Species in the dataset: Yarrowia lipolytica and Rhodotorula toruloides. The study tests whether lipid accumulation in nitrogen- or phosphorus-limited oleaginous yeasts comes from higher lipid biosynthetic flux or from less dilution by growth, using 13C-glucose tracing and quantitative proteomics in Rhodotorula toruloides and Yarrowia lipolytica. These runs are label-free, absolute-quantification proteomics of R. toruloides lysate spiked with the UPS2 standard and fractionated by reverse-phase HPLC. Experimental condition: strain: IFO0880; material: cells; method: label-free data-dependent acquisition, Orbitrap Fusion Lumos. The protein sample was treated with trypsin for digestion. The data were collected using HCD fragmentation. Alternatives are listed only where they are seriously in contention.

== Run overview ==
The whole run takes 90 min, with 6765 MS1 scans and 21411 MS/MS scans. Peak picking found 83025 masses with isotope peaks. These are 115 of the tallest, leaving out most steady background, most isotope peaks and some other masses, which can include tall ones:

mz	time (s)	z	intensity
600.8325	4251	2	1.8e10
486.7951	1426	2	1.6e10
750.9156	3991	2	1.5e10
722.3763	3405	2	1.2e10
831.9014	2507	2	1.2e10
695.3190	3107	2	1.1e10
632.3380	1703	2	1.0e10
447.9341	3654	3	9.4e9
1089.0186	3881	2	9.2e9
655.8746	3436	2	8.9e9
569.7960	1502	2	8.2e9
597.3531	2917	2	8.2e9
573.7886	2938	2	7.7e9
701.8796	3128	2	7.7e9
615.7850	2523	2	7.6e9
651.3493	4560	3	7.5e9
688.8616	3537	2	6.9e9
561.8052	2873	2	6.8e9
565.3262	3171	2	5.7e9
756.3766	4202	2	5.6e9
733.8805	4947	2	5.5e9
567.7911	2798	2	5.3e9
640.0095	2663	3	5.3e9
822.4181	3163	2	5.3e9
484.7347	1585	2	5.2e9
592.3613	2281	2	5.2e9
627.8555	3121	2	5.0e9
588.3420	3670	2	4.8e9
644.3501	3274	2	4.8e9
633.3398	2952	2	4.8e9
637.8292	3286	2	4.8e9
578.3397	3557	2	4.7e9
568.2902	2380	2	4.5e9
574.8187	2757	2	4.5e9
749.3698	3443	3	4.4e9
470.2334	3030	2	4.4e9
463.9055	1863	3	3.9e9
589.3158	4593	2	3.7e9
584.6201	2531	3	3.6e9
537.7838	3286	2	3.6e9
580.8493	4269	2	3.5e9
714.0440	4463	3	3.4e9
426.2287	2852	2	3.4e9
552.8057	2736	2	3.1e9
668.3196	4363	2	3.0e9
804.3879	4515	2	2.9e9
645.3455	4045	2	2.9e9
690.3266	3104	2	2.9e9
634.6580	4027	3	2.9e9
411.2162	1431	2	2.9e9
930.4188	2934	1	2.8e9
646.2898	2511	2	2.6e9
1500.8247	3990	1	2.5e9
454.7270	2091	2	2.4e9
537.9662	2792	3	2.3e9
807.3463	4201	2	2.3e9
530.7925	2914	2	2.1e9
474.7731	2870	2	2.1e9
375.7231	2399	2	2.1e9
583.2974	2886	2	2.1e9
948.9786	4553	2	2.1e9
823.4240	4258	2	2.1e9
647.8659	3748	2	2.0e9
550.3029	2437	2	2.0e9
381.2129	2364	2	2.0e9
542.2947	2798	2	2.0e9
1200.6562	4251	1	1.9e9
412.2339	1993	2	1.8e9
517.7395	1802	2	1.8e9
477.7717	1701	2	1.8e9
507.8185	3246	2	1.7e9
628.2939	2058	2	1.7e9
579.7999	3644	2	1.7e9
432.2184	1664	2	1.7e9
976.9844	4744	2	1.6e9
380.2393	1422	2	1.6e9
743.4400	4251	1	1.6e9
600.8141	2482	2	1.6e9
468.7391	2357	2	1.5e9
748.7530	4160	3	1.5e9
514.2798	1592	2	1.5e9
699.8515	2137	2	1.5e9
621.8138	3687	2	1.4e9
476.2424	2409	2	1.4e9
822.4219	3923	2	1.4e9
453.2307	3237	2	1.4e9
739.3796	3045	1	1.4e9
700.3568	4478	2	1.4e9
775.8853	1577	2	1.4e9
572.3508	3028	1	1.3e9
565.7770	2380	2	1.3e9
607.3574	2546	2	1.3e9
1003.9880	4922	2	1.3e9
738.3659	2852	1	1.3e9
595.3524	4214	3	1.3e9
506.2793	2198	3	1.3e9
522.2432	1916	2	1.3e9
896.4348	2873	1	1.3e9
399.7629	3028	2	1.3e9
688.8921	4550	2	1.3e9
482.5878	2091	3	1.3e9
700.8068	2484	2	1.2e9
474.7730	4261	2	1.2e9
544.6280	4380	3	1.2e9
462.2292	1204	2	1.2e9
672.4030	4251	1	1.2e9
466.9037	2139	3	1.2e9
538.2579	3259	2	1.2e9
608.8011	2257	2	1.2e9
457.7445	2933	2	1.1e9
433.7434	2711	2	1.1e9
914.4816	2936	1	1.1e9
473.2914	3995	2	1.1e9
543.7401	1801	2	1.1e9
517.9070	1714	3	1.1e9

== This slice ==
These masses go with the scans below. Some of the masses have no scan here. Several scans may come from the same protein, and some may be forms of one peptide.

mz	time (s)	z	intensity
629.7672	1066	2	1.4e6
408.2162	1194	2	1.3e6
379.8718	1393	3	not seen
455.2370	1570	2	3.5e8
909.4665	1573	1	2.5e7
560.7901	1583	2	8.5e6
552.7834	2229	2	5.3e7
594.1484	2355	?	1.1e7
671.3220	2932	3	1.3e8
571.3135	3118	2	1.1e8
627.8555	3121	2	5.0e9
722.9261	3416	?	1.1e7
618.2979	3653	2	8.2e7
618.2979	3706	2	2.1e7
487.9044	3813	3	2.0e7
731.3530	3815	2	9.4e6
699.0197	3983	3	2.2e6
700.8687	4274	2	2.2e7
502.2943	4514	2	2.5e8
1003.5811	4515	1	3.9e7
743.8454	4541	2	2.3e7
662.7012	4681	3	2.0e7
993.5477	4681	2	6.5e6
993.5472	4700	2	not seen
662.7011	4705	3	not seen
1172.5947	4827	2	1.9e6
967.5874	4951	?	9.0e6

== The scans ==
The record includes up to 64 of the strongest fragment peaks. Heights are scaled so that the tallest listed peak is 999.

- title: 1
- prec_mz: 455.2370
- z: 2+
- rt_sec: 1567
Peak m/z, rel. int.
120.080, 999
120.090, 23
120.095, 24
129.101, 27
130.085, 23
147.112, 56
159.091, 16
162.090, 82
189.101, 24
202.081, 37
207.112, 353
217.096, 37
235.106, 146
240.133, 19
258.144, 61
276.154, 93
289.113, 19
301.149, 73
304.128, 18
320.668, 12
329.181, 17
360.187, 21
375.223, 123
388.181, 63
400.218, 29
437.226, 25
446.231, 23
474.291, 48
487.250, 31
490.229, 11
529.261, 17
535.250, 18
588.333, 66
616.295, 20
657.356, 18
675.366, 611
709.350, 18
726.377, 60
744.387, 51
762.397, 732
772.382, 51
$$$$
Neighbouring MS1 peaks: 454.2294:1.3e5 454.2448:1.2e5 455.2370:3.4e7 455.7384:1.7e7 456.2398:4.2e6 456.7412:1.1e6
Explained peaks: [(147.112, "y1"), (276.154, "y2"), (375.223, "y3"), (474.291, "y4"), (588.333, "y5"), (675.366, "y6"), (762.397, "y7"), (235.106, "b2"), (535.250, "b5"), (129.101, "y1-H2O"), (130.085, "y1-NH3"), (258.144, "y2-H2O"), (657.356, "y6-H2O"), (329.181, "y6-H2O²⁺"), (744.387, "y7-H2O"), (217.096, "b2-H2O"), (304.128, "b3-H2O"), (207.112, "a2"), (446.231, "prec-H2O²⁺"), (202.081, "internal-SN"), (289.113, "internal-SSN"), (301.149, "internal-SNV"), (388.181, "internal-SSNV"), (400.218, "internal-SNVV"), (120.080, "F immonium")]
Leading candidate: FSSNVVEK, 99%

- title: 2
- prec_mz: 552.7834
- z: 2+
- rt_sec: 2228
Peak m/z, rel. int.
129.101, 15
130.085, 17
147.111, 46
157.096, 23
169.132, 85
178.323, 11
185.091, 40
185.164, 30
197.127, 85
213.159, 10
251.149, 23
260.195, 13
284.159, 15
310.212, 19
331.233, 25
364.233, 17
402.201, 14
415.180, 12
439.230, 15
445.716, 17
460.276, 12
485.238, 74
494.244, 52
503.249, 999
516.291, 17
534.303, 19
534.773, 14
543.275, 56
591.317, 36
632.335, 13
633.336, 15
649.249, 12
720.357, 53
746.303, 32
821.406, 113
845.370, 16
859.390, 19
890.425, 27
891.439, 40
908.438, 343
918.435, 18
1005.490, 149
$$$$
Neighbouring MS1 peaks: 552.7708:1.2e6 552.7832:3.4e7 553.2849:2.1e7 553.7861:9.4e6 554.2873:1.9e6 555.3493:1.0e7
Explained peaks: [(147.111, "y1"), (260.195, "y2"), (331.233, "y3"), (460.276, "y4"), (591.317, "y5"), (720.357, "y6"), (821.406, "y7"), (908.438, "y8"), (1005.490, "y9"), (503.249, "y9²⁺"), (197.127, "b2"), (284.159, "b3"), (845.370, "b8"), (129.101, "y1-H2O"), (130.085, "y1-NH3"), (402.201, "y7-H2O²⁺"), (890.425, "y8-H2O"), (445.716, "y8-H2O²⁺"), (494.244, "y9-H2O²⁺"), (169.132, "a2"), (157.096, "internal-PS-CO"), (185.091, "internal-PS"), (415.180, "internal-PSTE")]
Leading candidate: VPSTEMEAIK, 99%

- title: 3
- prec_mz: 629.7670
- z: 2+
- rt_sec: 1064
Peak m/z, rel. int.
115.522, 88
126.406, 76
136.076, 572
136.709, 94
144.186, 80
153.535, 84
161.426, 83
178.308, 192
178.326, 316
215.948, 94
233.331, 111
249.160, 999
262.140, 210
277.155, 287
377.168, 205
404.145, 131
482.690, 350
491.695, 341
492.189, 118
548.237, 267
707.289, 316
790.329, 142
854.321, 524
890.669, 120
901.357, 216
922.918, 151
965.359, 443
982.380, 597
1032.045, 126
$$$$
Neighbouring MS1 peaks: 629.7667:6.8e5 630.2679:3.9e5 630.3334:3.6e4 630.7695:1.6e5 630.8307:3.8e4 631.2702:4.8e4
Explained peaks: [(262.140, "y2"), (377.168, "y3"), (707.289, "y6"), (854.321, "y7"), (982.380, "y8"), (491.695, "y8²⁺"), (548.237, "y9²⁺"), (277.155, "b2"), (790.329, "y7-CH4SO"), (965.359, "y8-NH3"), (482.690, "y8-H2O²⁺"), (249.160, "a2"), (136.076, "Y immonium")]
Leading candidate: YLQM(+15.99)NTDDDK, 99%

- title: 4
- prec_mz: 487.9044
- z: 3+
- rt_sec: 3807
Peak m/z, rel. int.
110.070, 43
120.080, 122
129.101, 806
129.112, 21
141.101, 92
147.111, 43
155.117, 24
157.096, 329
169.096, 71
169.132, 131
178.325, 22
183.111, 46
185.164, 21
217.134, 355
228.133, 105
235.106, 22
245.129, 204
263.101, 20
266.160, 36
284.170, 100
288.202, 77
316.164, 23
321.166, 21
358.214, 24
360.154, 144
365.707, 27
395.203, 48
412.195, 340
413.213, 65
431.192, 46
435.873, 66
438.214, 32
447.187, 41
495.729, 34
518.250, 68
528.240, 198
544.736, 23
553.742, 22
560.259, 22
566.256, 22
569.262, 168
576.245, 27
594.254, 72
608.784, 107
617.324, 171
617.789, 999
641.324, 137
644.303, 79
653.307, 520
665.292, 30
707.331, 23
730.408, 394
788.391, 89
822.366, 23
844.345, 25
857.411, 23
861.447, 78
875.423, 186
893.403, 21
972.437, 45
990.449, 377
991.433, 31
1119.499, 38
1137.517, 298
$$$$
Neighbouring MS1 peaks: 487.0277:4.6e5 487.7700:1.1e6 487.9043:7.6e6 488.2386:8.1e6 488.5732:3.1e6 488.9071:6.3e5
Explained peaks: [(147.111, "y1"), (284.170, "y2"), (413.213, "y3"), (528.240, "y4"), (641.324, "y5"), (321.166, "y5²⁺"), (788.391, "y6"), (875.423, "y7"), (438.214, "y7²⁺"), (990.449, "y8"), (495.729, "y8²⁺"), (1137.517, "y9"), (569.262, "y9²⁺"), (617.789, "y10²⁺"), (412.195, "y10³⁺"), (653.307, "y11²⁺"), (435.873, "y11³⁺"), (157.096, "b2"), (228.133, "b3"), (266.160, "y2-H2O"), (395.203, "y3-H2O"), (857.411, "y7-H2O"), (972.437, "y8-H2O"), (1119.499, "y9-H2O"), (560.259, "y9-H2O²⁺"), (608.784, "y10-H2O²⁺"), (644.303, "y11-H2O²⁺"), (129.101, "a2"), (141.101, "internal-AP-CO"), (169.096, "internal-AP"), (217.134, "internal-PF-CO"), (235.106, "internal-SF"), (245.129, "internal-PF"), (263.101, "internal-FD"), (316.164, "internal-APF"), (360.154, "internal-PFD"), (431.192, "internal-APFD"), (447.187, "internal-PFDS"), (594.254, "internal-PFDSF"), (110.070, "H immonium"), (120.080, "F immonium")]
Leading candidate: GVAPFDSFIDEHK, 99%

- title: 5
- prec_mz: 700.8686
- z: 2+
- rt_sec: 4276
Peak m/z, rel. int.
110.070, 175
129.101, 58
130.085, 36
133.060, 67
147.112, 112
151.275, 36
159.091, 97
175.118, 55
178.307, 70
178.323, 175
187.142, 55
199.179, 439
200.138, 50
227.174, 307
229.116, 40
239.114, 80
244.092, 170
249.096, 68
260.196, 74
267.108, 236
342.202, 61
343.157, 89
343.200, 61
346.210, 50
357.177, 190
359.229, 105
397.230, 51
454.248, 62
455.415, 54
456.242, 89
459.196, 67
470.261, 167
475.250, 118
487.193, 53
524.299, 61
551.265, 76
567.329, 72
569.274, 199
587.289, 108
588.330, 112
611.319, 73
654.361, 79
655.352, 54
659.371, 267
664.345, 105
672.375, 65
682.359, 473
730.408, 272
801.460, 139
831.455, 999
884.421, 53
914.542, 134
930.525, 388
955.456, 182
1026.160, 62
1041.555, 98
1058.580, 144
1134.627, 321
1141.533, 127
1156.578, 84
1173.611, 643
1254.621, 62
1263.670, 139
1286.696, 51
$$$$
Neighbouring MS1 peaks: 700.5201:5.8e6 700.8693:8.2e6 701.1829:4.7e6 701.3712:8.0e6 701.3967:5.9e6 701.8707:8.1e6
Explained peaks: [(147.112, "y1"), (260.196, "y2"), (801.460, "y8"), (914.542, "y9"), (1134.627, "y11"), (1263.670, "y12"), (267.108, "b2"), (487.193, "b4"), (884.421, "b9"), (955.456, "b10"), (1141.533, "b11"), (1254.621, "b12"), (129.101, "y1-H2O"), (130.085, "y1-NH3"), (249.096, "b2-H2O"), (239.114, "a2"), (459.196, "a4"), (110.070, "H immonium"), (159.091, "W immonium")]
Leading candidate: HEGYLGGIGAWLK, 99%

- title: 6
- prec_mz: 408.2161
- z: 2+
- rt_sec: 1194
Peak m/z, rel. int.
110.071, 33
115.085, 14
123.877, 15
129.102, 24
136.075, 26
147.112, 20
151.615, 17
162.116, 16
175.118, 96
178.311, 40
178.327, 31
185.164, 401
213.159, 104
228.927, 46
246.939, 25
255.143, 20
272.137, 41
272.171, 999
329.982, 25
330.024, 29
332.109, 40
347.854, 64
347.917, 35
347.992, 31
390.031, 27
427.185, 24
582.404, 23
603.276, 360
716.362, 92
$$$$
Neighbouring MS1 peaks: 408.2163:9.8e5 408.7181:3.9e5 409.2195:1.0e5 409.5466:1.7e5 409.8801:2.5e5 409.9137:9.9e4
Explained peaks: [(175.118, "y1"), (272.171, "y2"), (603.276, "y5"), (716.362, "y6"), (213.159, "b2"), (255.143, "y2-NH3"), (185.164, "a2"), (332.109, "internal-SED")]
Leading candidate: VLSEDPR, 45%; else something else, 55%

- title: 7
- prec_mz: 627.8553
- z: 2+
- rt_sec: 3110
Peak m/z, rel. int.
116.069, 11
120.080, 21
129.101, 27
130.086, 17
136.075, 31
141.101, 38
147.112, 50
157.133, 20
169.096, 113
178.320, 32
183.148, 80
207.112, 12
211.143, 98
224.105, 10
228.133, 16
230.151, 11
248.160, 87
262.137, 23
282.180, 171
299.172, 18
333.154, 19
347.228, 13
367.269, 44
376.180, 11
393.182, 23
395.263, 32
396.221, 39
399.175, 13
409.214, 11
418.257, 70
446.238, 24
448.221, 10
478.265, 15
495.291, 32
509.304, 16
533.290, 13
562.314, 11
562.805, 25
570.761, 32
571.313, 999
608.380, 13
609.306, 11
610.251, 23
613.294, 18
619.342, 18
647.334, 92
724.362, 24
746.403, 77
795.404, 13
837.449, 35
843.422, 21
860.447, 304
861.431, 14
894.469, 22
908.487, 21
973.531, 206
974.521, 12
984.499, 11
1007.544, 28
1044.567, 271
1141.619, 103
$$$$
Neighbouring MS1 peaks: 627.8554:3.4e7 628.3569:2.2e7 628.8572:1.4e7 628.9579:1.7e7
Explained peaks: [(147.112, "y1"), (248.160, "y2"), (347.228, "y3"), (533.290, "y5"), (647.334, "y6"), (746.403, "y7"), (860.447, "y8"), (973.531, "y9"), (1044.567, "y10"), (1141.619, "y11"), (571.313, "y11²⁺"), (211.143, "b2"), (282.180, "b3"), (395.263, "b4"), (509.304, "b5"), (608.380, "b6"), (837.449, "b8"), (908.487, "b9"), (1007.544, "b10"), (129.101, "y1-H2O"), (130.086, "y1-NH3"), (230.151, "y2-H2O"), (843.422, "y8-NH3"), (478.265, "y9-H2O²⁺"), (562.314, "y11-H2O²⁺"), (562.805, "y11-NH3²⁺"), (183.148, "a2"), (367.269, "a4"), (619.342, "prec-NH3²⁺"), (141.101, "internal-PA-CO"), (169.096, "internal-PA"), (228.133, "internal-IN"), (299.172, "internal-AIN"), (396.221, "internal-PAIN"), (495.291, "internal-PAINV")]
Leading candidate: IPAINVNDAVTK, 99%

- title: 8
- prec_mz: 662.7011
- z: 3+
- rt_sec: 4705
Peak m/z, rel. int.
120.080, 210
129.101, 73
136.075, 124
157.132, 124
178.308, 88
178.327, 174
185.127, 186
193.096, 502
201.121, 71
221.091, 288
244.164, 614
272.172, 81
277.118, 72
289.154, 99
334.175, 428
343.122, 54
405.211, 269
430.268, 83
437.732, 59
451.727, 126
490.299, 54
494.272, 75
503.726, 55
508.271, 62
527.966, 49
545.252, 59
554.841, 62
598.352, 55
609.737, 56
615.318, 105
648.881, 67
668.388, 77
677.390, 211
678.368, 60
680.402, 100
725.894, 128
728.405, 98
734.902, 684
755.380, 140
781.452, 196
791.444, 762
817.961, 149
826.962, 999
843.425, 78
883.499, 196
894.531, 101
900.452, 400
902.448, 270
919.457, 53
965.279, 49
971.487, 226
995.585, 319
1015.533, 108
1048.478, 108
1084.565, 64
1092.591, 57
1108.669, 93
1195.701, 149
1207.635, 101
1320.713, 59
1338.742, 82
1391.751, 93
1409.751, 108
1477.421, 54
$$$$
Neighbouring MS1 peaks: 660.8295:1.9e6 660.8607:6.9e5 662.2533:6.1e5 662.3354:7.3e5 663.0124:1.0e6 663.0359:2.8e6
Explained peaks: [(244.164, "y2"), (430.268, "y4"), (680.402, "y6"), (781.452, "y7"), (894.531, "y8"), (995.585, "y9"), (1108.669, "y10"), (554.841, "y10²⁺"), (1195.701, "y11"), (598.352, "y11²⁺"), (648.881, "y12²⁺"), (677.390, "y13²⁺"), (734.902, "y14²⁺"), (791.444, "y15²⁺"), (826.962, "y16²⁺"), (883.499, "y17²⁺"), (221.091, "b2"), (334.175, "b3"), (405.211, "b4"), (129.101, "y1-H2O"), (668.388, "y13-H2O²⁺"), (725.894, "y14-H2O²⁺"), (817.961, "y16-H2O²⁺"), (615.318, "b6-H2O"), (193.096, "a2"), (157.132, "internal-IA-CO"), (185.127, "internal-IA"), (201.121, "internal-SL"), (136.075, "Y immonium")]
Leading candidate: GYIALDGTSLTLTHLSVPK, 99%

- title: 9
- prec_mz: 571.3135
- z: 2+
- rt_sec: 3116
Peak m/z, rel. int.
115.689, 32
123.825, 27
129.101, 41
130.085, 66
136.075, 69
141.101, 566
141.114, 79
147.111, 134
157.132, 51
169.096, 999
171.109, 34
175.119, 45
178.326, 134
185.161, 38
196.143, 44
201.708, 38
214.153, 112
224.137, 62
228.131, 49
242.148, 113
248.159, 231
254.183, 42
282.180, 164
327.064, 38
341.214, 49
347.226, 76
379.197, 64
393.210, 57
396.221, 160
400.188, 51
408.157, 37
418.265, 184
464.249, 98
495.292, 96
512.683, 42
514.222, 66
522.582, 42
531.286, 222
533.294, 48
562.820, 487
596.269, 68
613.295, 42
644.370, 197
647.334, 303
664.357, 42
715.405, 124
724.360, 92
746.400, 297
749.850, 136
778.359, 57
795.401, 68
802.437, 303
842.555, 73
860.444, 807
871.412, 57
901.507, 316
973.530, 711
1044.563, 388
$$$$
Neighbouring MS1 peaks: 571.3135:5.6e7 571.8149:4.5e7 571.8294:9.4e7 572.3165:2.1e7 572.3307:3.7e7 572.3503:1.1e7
Compared with scan 7, this peptide measures about 113.08 Da lighter. The peaks in common include that scan's y2, y3, y5, y6, y7, y8, y9 and y10. Shifted by that mass: scan 7's b3 to 169.096 (b2 here), b4 to 282.180 (b3 here), b5 to 396.221 (b4 here), b6 to 495.292 (b5 here), b8 to 724.360 (b7 here).
Explained peaks: [(147.111, "y1"), (248.159, "y2"), (347.226, "y3"), (418.265, "y4"), (533.294, "y5"), (647.334, "y6"), (746.400, "y7"), (860.444, "y8"), (973.530, "y9"), (1044.563, "y10"), (169.096, "b2"), (282.180, "b3"), (396.221, "b4"), (495.292, "b5"), (724.360, "b7"), (795.401, "b8"), (129.101, "y1-H2O"), (130.085, "y1-NH3"), (379.197, "b4-NH3"), (141.101, "a2"), (254.183, "a3"), (228.131, "internal-IN")]
Leading candidate: PAINVNDAVTK, 99%

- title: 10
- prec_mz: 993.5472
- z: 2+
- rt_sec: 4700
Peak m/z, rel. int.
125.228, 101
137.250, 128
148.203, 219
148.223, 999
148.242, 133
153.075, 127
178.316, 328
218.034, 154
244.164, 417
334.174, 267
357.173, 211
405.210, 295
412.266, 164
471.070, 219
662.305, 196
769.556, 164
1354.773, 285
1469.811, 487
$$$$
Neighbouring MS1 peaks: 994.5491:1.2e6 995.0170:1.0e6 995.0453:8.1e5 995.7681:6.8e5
Same neutral mass as scan 8, at another charge and at about the same time. The peaks in common include scan 8's b3, b4 and y2.
Explained peaks: [(244.164, "y2"), (334.174, "b3"), (405.210, "b4")]
Leading candidate: GYIALDGTSLTLTHLSVPK, 60%; else something else, 40%

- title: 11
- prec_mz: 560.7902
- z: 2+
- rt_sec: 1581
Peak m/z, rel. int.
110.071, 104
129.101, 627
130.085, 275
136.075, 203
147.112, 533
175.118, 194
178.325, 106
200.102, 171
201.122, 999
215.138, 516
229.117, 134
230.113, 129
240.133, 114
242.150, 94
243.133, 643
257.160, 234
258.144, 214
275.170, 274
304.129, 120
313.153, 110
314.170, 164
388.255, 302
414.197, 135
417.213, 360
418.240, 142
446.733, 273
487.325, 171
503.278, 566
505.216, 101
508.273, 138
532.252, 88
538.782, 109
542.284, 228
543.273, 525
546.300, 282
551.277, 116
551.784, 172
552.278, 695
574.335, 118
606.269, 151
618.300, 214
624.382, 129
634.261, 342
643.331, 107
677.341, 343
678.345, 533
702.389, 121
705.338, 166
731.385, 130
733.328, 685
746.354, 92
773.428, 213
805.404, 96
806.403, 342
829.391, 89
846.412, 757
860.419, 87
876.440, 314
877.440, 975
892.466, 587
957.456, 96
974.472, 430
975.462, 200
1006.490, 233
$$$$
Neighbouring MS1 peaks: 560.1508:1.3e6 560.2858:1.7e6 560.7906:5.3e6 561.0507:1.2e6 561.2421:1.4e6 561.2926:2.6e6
Explained peaks: [(147.112, "y1"), (275.170, "y2"), (388.255, "y3"), (487.325, "y4"), (624.382, "y5"), (892.466, "y8"), (446.733, "y8²⁺"), (503.278, "y9²⁺"), (229.117, "b2"), (634.261, "b6"), (733.328, "b7"), (846.412, "b8"), (974.472, "b9"), (129.101, "y1-H2O"), (130.085, "y1-NH3"), (257.160, "y2-H2O"), (258.144, "y2-NH3"), (829.391, "b8-NH3"), (957.456, "b9-NH3"), (201.122, "a2"), (705.338, "a7"), (551.784, "prec-H2O²⁺"), (552.278, "prec-NH3²⁺"), (242.150, "internal-IQ"), (110.071, "H immonium")]
Leading candidate: DLN(-17.03)GNHVIQK, 35%; else DLNGN(-17.03)HVIQK, 35%; else something else, 30%

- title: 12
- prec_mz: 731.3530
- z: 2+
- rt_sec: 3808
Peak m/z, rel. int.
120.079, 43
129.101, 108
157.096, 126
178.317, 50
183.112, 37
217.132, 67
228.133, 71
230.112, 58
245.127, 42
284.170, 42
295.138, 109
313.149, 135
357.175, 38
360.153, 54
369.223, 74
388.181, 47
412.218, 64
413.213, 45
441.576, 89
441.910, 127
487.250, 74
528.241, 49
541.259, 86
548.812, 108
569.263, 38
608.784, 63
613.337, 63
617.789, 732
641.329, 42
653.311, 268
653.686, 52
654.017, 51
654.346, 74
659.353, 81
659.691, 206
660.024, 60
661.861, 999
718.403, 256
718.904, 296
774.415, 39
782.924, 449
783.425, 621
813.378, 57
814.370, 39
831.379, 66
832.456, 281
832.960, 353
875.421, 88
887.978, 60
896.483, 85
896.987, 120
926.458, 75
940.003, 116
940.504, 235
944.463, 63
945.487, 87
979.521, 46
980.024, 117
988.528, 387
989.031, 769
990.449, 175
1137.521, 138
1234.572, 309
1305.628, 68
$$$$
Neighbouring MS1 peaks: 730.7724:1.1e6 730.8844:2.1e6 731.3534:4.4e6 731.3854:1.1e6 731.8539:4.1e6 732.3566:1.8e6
The same neutral mass as scan 4, at another charge and at about the same time. The peaks in common include scan 4's y4, y5, y7, y8, y9, y9²⁺, y10²⁺ and y11²⁺.
Explained peaks: [(284.170, "y2"), (413.213, "y3"), (528.241, "y4"), (641.329, "y5"), (875.421, "y7"), (990.449, "y8"), (1137.521, "y9"), (569.263, "y9²⁺"), (1234.572, "y10"), (617.789, "y10²⁺"), (1305.628, "y11"), (653.311, "y11²⁺"), (157.096, "b2"), (228.133, "b3"), (608.784, "y10-H2O²⁺"), (129.101, "a2"), (360.153, "internal-PFD"), (120.079, "F immonium")]
Leading candidate: GVAPFDSFIDEHK, 99%

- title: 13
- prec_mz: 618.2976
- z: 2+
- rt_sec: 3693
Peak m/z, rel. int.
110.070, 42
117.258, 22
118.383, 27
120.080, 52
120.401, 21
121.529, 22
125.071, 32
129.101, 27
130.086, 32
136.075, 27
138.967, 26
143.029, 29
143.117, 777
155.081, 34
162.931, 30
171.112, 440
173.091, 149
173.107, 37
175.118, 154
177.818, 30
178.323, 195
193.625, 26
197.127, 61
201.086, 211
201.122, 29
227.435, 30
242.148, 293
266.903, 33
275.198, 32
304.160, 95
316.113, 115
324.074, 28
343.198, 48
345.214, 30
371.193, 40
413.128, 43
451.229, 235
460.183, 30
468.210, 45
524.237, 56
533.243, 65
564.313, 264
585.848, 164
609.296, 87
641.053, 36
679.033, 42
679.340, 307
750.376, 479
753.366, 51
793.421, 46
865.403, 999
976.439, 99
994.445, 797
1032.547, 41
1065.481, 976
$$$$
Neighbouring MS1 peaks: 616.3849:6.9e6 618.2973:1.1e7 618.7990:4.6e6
Explained peaks: [(175.118, "y1"), (304.160, "y2"), (451.229, "y3"), (564.313, "y4"), (679.340, "y5"), (750.376, "y6"), (865.403, "y7"), (994.445, "y8"), (1065.481, "y9"), (533.243, "y9²⁺"), (171.112, "b2"), (242.148, "b3"), (371.193, "b4"), (976.439, "y8-H2O"), (524.237, "y9-H2O²⁺"), (468.210, "b5-H2O"), (143.117, "a2"), (343.198, "a4"), (609.296, "prec-H2O²⁺"), (173.091, "internal-AE-CO"), (201.086, "internal-AE"), (316.113, "internal-AED"), (120.080, "F immonium")]
Leading candidate: GLAEDADLFER, 99%

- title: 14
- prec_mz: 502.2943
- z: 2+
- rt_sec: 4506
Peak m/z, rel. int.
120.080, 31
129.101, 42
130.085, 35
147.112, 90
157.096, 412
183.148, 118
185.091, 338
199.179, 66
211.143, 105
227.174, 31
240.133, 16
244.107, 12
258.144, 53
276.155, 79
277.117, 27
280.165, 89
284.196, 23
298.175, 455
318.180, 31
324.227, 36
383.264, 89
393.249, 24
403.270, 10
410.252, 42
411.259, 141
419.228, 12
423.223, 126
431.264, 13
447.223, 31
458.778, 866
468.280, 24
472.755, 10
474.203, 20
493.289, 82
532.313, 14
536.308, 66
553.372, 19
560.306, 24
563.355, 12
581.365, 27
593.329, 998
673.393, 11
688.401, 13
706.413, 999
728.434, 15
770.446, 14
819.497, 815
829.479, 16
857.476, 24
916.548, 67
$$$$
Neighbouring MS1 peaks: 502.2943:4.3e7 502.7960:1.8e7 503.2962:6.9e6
Explained peaks: [(147.112, "y1"), (276.155, "y2"), (423.223, "y3"), (536.308, "y4"), (593.329, "y5"), (706.413, "y6"), (819.497, "y7"), (410.252, "y7²⁺"), (916.548, "y8"), (458.778, "y8²⁺"), (185.091, "b2"), (298.175, "b3"), (411.259, "b4"), (468.280, "b5"), (581.365, "b6"), (728.434, "b7"), (857.476, "b8"), (129.101, "y1-H2O"), (130.085, "y1-NH3"), (258.144, "y2-H2O"), (688.401, "y6-H2O"), (280.165, "b3-H2O"), (393.249, "b4-H2O"), (563.355, "b6-H2O"), (157.096, "a2"), (383.264, "a4"), (553.372, "a6"), (829.479, "a8"), (493.289, "prec-H2O²⁺"), (183.148, "internal-PL-CO"), (199.179, "internal-LL-CO"), (211.143, "internal-PL"), (227.174, "internal-LL"), (277.117, "internal-FE"), (284.196, "internal-LLG"), (318.180, "internal-GLF"), (324.227, "internal-PLL"), (431.264, "internal-LGLF"), (447.223, "internal-GLFE"), (120.080, "F immonium")]
Leading candidate: SPLLGLFEK, 99%

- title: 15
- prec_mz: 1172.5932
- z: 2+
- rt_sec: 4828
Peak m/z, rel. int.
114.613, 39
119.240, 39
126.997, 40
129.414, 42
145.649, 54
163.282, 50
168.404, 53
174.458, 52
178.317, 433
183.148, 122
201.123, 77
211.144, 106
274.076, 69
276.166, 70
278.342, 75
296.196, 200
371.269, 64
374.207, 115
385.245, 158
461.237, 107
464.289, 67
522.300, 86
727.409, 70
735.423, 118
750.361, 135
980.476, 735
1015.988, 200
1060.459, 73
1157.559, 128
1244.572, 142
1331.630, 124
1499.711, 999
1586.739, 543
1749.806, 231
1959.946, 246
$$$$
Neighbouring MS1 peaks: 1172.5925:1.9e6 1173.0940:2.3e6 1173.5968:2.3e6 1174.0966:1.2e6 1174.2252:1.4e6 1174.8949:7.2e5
Explained peaks: [(276.166, "y2"), (522.300, "y4"), (735.423, "y6"), (1157.559, "y10"), (1244.572, "y11"), (1331.630, "y12"), (1499.711, "y14"), (750.361, "y14²⁺"), (1586.739, "y15"), (1749.806, "y16"), (1959.946, "y18"), (980.476, "y18²⁺"), (1015.988, "y19²⁺"), (201.123, "b2"), (385.245, "b4"), (296.196, "b3-H2O"), (464.289, "b5-H2O"), (183.148, "internal-PI-CO"), (211.144, "internal-PI"), (374.207, "internal-PIY"), (461.237, "internal-PIYS")]
Leading candidate: ISIAPIYSPASSGSYDNVFVTR, 99%

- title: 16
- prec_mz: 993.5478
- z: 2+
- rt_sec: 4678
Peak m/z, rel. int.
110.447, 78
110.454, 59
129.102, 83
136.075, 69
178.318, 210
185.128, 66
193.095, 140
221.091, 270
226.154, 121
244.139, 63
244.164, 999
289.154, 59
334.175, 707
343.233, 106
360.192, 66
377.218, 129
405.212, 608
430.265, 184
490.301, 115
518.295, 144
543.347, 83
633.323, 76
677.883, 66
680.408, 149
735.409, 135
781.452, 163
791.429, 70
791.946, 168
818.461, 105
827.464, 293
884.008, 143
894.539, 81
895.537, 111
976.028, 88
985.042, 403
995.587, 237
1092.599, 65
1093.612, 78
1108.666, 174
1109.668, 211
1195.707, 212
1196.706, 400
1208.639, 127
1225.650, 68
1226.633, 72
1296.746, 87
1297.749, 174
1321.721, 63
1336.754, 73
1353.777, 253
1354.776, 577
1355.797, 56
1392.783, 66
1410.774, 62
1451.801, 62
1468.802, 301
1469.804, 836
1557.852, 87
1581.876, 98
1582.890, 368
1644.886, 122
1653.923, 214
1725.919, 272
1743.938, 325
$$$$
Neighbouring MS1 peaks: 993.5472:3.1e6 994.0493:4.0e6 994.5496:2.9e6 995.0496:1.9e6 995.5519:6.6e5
The same neutral mass as scan 8, at another charge and at about the same time. The peaks in common include that scan's y2, y4, y6, y7, y8, y9, y10 and y11.
Explained peaks: [(244.164, "y2"), (343.233, "y3"), (430.265, "y4"), (543.347, "y5"), (680.408, "y6"), (781.452, "y7"), (894.539, "y8"), (995.587, "y9"), (1108.666, "y10"), (1195.707, "y11"), (1296.746, "y12"), (1353.777, "y13"), (1468.802, "y14"), (1581.876, "y15"), (221.091, "b2"), (334.175, "b3"), (405.212, "b4"), (518.295, "b5"), (633.323, "b6"), (129.102, "y1-H2O"), (226.154, "y2-H2O"), (1336.754, "y13-NH3"), (193.095, "a2"), (377.218, "a4"), (490.301, "a5"), (985.042, "prec-NH3²⁺"), (185.128, "internal-IA"), (136.075, "Y immonium"), (1109.668, "y10+i")]
Leading candidate: GYIALDGTSLTLTHLSVPK, 99%

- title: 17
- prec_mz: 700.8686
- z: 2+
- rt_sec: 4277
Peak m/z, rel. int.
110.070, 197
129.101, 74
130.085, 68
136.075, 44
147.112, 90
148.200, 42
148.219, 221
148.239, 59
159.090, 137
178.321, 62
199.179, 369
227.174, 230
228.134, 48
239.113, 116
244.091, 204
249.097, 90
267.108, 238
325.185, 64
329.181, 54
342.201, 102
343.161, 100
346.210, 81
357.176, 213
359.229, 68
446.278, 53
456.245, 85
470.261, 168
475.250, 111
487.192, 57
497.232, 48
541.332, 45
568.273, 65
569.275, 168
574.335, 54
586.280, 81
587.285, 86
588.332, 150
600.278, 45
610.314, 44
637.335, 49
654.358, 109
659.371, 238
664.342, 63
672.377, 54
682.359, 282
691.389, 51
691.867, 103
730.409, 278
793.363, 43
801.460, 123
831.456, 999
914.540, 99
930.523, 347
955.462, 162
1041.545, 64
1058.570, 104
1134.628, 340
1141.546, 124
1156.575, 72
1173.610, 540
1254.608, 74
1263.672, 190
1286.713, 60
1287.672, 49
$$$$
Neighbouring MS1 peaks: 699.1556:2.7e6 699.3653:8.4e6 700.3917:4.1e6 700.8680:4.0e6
The same precursor as scan 5 and at about the same time. Shared peaks include scan 5's b4, b10, b11, y1, y8, y9, y11 and y12.
Explained peaks: [(147.112, "y1"), (446.278, "y3"), (574.335, "y5"), (801.460, "y8"), (914.540, "y9"), (1134.628, "y11"), (1263.672, "y12"), (267.108, "b2"), (487.192, "b4"), (600.278, "b5"), (955.462, "b10"), (1141.546, "b11"), (129.101, "y1-H2O"), (130.085, "y1-NH3"), (249.097, "b2-H2O"), (239.113, "a2"), (691.867, "prec-H2O²⁺"), (228.134, "internal-LGG"), (110.070, "H immonium"), (136.075, "Y immonium"), (159.090, "W immonium")]
Leading candidate: HEGYLGGIGAWLK, 99%

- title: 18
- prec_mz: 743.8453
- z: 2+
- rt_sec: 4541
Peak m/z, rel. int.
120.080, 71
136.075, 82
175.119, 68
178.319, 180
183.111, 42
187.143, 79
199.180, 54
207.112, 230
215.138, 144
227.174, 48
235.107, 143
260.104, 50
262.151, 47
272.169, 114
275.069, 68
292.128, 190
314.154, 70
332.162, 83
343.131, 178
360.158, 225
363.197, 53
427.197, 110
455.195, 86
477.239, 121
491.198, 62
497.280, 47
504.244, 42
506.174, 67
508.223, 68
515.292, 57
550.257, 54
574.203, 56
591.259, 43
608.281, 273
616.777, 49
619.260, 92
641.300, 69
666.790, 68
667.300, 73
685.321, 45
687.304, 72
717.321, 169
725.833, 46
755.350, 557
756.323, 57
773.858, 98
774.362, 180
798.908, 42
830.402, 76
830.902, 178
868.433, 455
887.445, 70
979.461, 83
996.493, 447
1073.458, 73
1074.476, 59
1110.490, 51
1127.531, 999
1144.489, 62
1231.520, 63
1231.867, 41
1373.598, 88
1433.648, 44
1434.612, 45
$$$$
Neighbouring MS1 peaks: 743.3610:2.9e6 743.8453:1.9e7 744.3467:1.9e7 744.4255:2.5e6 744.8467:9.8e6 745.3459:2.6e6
Explained peaks: [(175.119, "y1"), (262.151, "y2"), (363.197, "y3"), (477.239, "y4"), (608.281, "y5"), (755.350, "y6"), (868.433, "y7"), (996.493, "y8"), (591.259, "y5-NH3"), (979.461, "y8-NH3"), (314.154, "a2"), (120.080, "F immonium")]
Leading candidate: IC(+125.05)M(+15.99)QLFMNTSR via the M+2 peak, 90%

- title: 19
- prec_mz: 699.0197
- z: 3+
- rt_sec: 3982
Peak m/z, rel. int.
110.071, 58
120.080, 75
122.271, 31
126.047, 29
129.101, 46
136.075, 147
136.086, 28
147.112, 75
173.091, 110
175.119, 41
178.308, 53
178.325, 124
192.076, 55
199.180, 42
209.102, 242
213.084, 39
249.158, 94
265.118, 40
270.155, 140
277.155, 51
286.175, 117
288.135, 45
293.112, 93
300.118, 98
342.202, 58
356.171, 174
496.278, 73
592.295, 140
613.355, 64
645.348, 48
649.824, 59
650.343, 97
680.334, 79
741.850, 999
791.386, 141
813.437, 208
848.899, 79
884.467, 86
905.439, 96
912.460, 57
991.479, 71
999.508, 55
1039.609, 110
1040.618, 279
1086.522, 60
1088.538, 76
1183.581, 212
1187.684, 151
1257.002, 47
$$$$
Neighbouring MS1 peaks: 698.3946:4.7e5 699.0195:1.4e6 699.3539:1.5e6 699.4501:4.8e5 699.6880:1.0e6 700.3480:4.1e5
Explained peaks: [(175.119, "y1"), (645.348, "y5"), (813.437, "y7"), (884.467, "y8"), (999.508, "y9"), (1086.522, "y10"), (1183.581, "y11"), (592.295, "y11²⁺"), (741.850, "y14²⁺"), (791.386, "y15²⁺"), (848.899, "y16²⁺"), (905.439, "y17²⁺"), (173.091, "b2"), (286.175, "b3"), (613.355, "b6"), (912.460, "b9"), (496.278, "b5-H2O"), (213.084, "internal-DP"), (249.158, "internal-YL-CO"), (277.155, "internal-YL"), (300.118, "internal-PSD"), (342.202, "internal-LLD"), (110.071, "H immonium"), (136.075, "Y immonium")]
Leading candidate: TALLDVPSDPSDAPAYLGHR, 99%

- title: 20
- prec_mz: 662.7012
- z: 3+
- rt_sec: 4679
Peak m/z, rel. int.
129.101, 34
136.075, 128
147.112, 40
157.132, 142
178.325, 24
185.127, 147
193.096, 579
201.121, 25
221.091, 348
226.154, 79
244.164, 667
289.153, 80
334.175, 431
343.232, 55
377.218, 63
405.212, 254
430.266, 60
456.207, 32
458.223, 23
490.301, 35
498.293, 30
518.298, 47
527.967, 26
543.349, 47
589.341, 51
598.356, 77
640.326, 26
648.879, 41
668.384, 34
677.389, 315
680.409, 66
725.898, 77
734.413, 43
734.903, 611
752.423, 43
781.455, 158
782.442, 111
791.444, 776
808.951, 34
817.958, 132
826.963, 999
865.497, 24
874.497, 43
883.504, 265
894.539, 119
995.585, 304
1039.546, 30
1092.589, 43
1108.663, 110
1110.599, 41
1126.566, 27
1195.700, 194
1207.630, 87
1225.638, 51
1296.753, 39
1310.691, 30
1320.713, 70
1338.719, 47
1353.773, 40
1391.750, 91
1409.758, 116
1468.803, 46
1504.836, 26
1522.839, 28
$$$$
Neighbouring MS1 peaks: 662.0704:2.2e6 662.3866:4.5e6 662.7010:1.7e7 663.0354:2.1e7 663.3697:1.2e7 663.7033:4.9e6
The same precursor as scan 8 and at about the same time. Recurring here: that scan's y11, y11²⁺, y12²⁺, y13²⁺, y14²⁺, y15²⁺, y16²⁺ and y17²⁺.
Explained peaks: [(147.112, "y1"), (244.164, "y2"), (343.232, "y3"), (430.266, "y4"), (543.349, "y5"), (680.409, "y6"), (781.455, "y7"), (894.539, "y8"), (995.585, "y9"), (498.293, "y9²⁺"), (1108.663, "y10"), (1195.700, "y11"), (598.356, "y11²⁺"), (1296.753, "y12"), (648.879, "y12²⁺"), (1353.773, "y13"), (677.389, "y13²⁺"), (1468.803, "y14"), (734.903, "y14²⁺"), (791.444, "y15²⁺"), (826.963, "y16²⁺"), (883.504, "y17²⁺"), (589.341, "y17³⁺"), (221.091, "b2"), (334.175, "b3"), (405.212, "b4"), (518.298, "b5"), (129.101, "y1-H2O"), (226.154, "y2-H2O"), (668.384, "y13-H2O²⁺"), (725.898, "y14-H2O²⁺"), (782.442, "y15-H2O²⁺"), (817.958, "y16-H2O²⁺"), (874.497, "y17-H2O²⁺"), (193.096, "a2"), (377.218, "a4"), (490.301, "a5"), (157.132, "internal-IA-CO"), (185.127, "internal-IA"), (201.121, "internal-SL"), (136.075, "Y immonium")]
Leading candidate: GYIALDGTSLTLTHLSVPK, 99%

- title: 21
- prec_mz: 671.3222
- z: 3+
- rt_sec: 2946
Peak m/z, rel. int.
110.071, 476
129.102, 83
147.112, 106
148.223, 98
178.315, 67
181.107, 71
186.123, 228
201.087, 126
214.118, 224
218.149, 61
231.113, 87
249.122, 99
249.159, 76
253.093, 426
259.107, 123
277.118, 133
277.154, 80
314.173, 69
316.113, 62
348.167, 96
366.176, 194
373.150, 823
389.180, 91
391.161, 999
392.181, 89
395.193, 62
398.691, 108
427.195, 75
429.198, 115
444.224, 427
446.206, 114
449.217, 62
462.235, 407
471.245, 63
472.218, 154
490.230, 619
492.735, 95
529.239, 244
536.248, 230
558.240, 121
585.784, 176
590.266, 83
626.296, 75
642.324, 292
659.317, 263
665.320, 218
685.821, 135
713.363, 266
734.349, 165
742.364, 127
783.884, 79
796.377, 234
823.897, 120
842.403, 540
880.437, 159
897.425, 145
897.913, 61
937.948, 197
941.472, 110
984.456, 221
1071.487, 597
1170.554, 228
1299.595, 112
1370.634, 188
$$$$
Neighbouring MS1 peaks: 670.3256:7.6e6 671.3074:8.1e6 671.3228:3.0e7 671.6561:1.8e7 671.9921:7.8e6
Explained peaks: [(147.112, "y1"), (218.149, "y2"), (446.206, "y3"), (659.317, "y5"), (796.377, "y6"), (398.691, "y6²⁺"), (897.425, "y7"), (449.217, "y7²⁺"), (984.456, "y8"), (492.735, "y8²⁺"), (1071.487, "y9"), (536.248, "y9²⁺"), (1170.554, "y10"), (585.784, "y10²⁺"), (1299.595, "y11"), (1370.634, "y12"), (685.821, "y12²⁺"), (742.364, "y13²⁺"), (823.897, "y14²⁺"), (880.437, "y15²⁺"), (937.948, "y16²⁺"), (253.093, "b2"), (366.176, "b3"), (529.239, "b4"), (642.324, "b5"), (713.363, "b6"), (842.403, "b7"), (941.472, "b8"), (471.245, "b8²⁺"), (734.349, "b13²⁺"), (783.884, "b14²⁺"), (897.913, "b15²⁺"), (129.102, "y1-H2O"), (348.167, "b3-H2O"), (462.235, "b8-H2O²⁺"), (665.320, "prec-H2O³⁺"), (186.123, "internal-NV-CO"), (201.087, "internal-AE"), (214.118, "internal-NV"), (249.159, "internal-IY-CO"), (277.154, "internal-IY"), (314.173, "internal-IAE"), (392.181, "internal-DIY"), (110.071, "H immonium")]
Leading candidate: HDIYIAEVSSTHNVC(+125.05)AK, 99%

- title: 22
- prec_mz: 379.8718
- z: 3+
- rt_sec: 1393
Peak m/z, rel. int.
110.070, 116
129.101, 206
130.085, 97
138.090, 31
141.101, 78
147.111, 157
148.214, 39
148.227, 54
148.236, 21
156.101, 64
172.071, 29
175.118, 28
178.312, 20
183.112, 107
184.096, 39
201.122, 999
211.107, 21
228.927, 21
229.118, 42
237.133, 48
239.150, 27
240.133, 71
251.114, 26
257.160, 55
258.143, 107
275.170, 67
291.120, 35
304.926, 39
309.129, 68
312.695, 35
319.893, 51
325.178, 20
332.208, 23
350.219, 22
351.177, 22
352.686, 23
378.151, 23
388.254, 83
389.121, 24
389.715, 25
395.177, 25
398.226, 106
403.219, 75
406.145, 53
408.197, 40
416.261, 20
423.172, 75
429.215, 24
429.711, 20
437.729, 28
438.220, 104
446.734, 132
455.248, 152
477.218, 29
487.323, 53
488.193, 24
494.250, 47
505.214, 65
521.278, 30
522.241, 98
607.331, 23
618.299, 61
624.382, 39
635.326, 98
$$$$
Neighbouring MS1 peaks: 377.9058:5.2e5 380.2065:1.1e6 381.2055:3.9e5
Explained peaks: [(147.111, "y1"), (275.170, "y2"), (138.090, "y2²⁺"), (388.254, "y3"), (487.323, "y4"), (624.382, "y5"), (312.695, "y5²⁺"), (398.226, "y7²⁺"), (455.248, "y8²⁺"), (229.118, "b2"), (129.101, "y1-H2O"), (130.085, "y1-NH3"), (257.160, "y2-H2O"), (258.143, "y2-NH3"), (389.715, "y7-NH3²⁺"), (446.734, "y8-NH3²⁺"), (211.107, "b2-H2O"), (201.122, "a2"), (172.071, "internal-NG"), (237.133, "internal-HV"), (309.129, "internal-GNH"), (350.219, "internal-HVI"), (351.177, "internal-NHV"), (408.197, "internal-GNHV"), (423.172, "internal-NGNH"), (110.070, "H immonium")]
Leading candidate: DLNGNHVIQK, 99%

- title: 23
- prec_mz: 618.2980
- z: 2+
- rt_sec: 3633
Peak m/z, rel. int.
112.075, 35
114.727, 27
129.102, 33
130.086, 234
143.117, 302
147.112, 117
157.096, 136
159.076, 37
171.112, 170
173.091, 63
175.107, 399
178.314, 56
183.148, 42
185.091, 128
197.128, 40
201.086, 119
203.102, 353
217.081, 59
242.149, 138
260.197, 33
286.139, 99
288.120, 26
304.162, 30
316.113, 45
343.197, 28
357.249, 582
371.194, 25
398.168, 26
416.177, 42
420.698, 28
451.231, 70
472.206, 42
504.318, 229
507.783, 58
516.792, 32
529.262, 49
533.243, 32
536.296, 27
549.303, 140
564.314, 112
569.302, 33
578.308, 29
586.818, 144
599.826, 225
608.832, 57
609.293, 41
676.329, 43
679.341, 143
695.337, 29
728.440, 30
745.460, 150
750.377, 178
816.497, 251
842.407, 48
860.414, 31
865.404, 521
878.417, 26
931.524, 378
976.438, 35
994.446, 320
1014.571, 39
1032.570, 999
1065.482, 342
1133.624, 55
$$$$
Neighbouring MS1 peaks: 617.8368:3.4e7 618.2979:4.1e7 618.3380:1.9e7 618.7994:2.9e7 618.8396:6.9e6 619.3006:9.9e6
The same precursor as scan 13. The peaks in common include that scan's y3, y4, y5, y6, y7, y8, y9 and y9²⁺.
Explained peaks: [(304.162, "y2"), (451.231, "y3"), (564.314, "y4"), (679.341, "y5"), (750.377, "y6"), (865.404, "y7"), (994.446, "y8"), (1065.482, "y9"), (533.243, "y9²⁺"), (171.112, "b2"), (242.149, "b3"), (371.194, "b4"), (976.438, "y8-H2O"), (143.117, "a2"), (343.197, "a4"), (609.293, "prec-H2O²⁺"), (316.113, "internal-AED")]
Leading candidate: GLAEDADLFER, 99%

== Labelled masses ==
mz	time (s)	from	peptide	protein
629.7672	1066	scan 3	YLQM(+15.99)NTDDDK	FGENESH: predicted gene_6.231 protein (A0A0K3CET5)
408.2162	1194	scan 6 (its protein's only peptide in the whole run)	VLSEDPR (only a guess)	m7GpppX diphosphatase (A0A511KEM1), if the peptide is right (rests on one peptide)
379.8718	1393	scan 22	DLNGNHVIQK	FGENESH: predicted gene_6.231 protein (A0A0K3CET5)
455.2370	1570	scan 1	FSSNVVEK	FGENESH: predicted gene_6.231 protein (A0A0K3CET5)
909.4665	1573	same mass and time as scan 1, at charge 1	FSSNVVEK	FGENESH: predicted gene_6.231 protein (A0A0K3CET5)
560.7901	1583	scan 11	DLN(-17.03)GNHVIQK (only a guess)	FGENESH: predicted gene_6.231 protein (A0A0K3CET5), if the peptide is right
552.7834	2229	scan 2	VPSTEMEAIK	Rab GDP dissociation inhibitor (A0A0K3CII9)
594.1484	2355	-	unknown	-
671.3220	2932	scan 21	HDIYIAEVSSTHNVC(+125.05)AK	Rab GDP dissociation inhibitor (A0A0K3CII9)
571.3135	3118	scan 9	PAINVNDAVTK	Adenosylhomocysteinase (A0A2T0AD12)
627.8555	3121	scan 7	IPAINVNDAVTK	Adenosylhomocysteinase (A0A2T0AD12)
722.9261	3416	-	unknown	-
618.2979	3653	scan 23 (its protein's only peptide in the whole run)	GLAEDADLFER	BY PROTMAP: gi|647398855|emb|CDR43090.1| RHTO0S07e08196g1_1 [Rhodosporidium toruloides] (A0A0K3CHQ9) (rests on one peptide)
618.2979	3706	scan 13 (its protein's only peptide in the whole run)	GLAEDADLFER	BY PROTMAP: gi|647398855|emb|CDR43090.1| RHTO0S07e08196g1_1 [Rhodosporidium toruloides] (A0A0K3CHQ9) (rests on one peptide)
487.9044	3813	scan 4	GVAPFDSFIDEHK	BY PROTMAP: gi|472582942|gb|EMS20604.1| Apa2p [Rhodosporidium toruloides NP11] gi|647396725|emb|CDR39191.1| RHTO0S04e02652g1_1 [Rhodosporidium toruloides] (A0A0K3CJB5)
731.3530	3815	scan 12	GVAPFDSFIDEHK	BY PROTMAP: gi|472582942|gb|EMS20604.1| Apa2p [Rhodosporidium toruloides NP11] gi|647396725|emb|CDR39191.1| RHTO0S04e02652g1_1 [Rhodosporidium toruloides] (A0A0K3CJB5)
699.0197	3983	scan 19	TALLDVPSDPSDAPAYLGHR	BY PROTMAP: gi|472582942|gb|EMS20604.1| Apa2p [Rhodosporidium toruloides NP11] gi|647396725|emb|CDR39191.1| RHTO0S04e02652g1_1 [Rhodosporidium toruloides] (A0A0K3CJB5)
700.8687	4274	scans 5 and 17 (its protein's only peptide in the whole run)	HEGYLGGIGAWLK	BY PROTMAP: gi|472582569|gb|EMS20247.1| type II pantothenate kinase [Rhodosporidium toruloides NP11] gi|647399111|emb|CDR43566.1| RHTO0S08e03136g1_1 [Rhodosporidium toruloides] (A0A0K3CDI8) (rests on one peptide)
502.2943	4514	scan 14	SPLLGLFEK	Rab GDP dissociation inhibitor (A0A0K3CII9)
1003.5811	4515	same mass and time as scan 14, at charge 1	SPLLGLFEK	Rab GDP dissociation inhibitor (A0A0K3CII9)
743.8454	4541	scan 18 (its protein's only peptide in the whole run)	IC(+125.05)M(+15.99)QLFMNTSR via the M+2 peak	Uncharacterized protein (A0A0K3CGL4) (rests on one peptide)
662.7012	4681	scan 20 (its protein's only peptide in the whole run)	GYIALDGTSLTLTHLSVPK	Riboflavin synthase (A0A2T0AGE6) (rests on one peptide)
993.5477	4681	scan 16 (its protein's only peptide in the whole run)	GYIALDGTSLTLTHLSVPK	Riboflavin synthase (A0A2T0AGE6) (rests on one peptide)
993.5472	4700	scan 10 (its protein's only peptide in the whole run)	GYIALDGTSLTLTHLSVPK (uncertain)	Riboflavin synthase (A0A2T0AGE6), if the peptide is right (rests on one peptide)
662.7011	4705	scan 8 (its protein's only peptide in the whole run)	GYIALDGTSLTLTHLSVPK	Riboflavin synthase (A0A2T0AGE6) (rests on one peptide)
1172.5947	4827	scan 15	ISIAPIYSPASSGSYDNVFVTR	Rab GDP dissociation inhibitor (A0A0K3CII9)
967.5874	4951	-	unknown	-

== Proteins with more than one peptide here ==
- Scans 1, 3 and 22: 3 peptides of FGENESH: predicted gene_6.231 protein (FGENESH: predicted gene_6.231, A0A0K3CET5). These scans cover residues 233-242, 521-530 and 631-638 of its 858 residues. Scan 11 may belong here too.
- Scans 2, 14, 15 and 21: 4 peptides of Rab GDP dissociation inhibitor (FGENESH: predicted gene_5.452, A0A0K3CII9). These scans cover residues 117-135, 340-356 and 391-412 of its 452 residues.
- Scans 4, 12 and 19: 2 peptides of BY PROTMAP: gi|472582942|gb|EMS20604.1| Apa2p [Rhodosporidium toruloides NP11] gi|647396725|emb|CDR39191.1| RHTO0S04e02652g1_1 [Rhodosporidium toruloides] (FGENESH: predicted gene_9.250, A0A0K3CJB5). These scans cover residues 174-186 and 204-223 of its 341 residues.
- Scans 7 and 9: 2 peptides of Adenosylhomocysteinase (AAT19DRAFT_12912, A0A2T0AD12). These scans cover residues 173-184 of its 443 residues.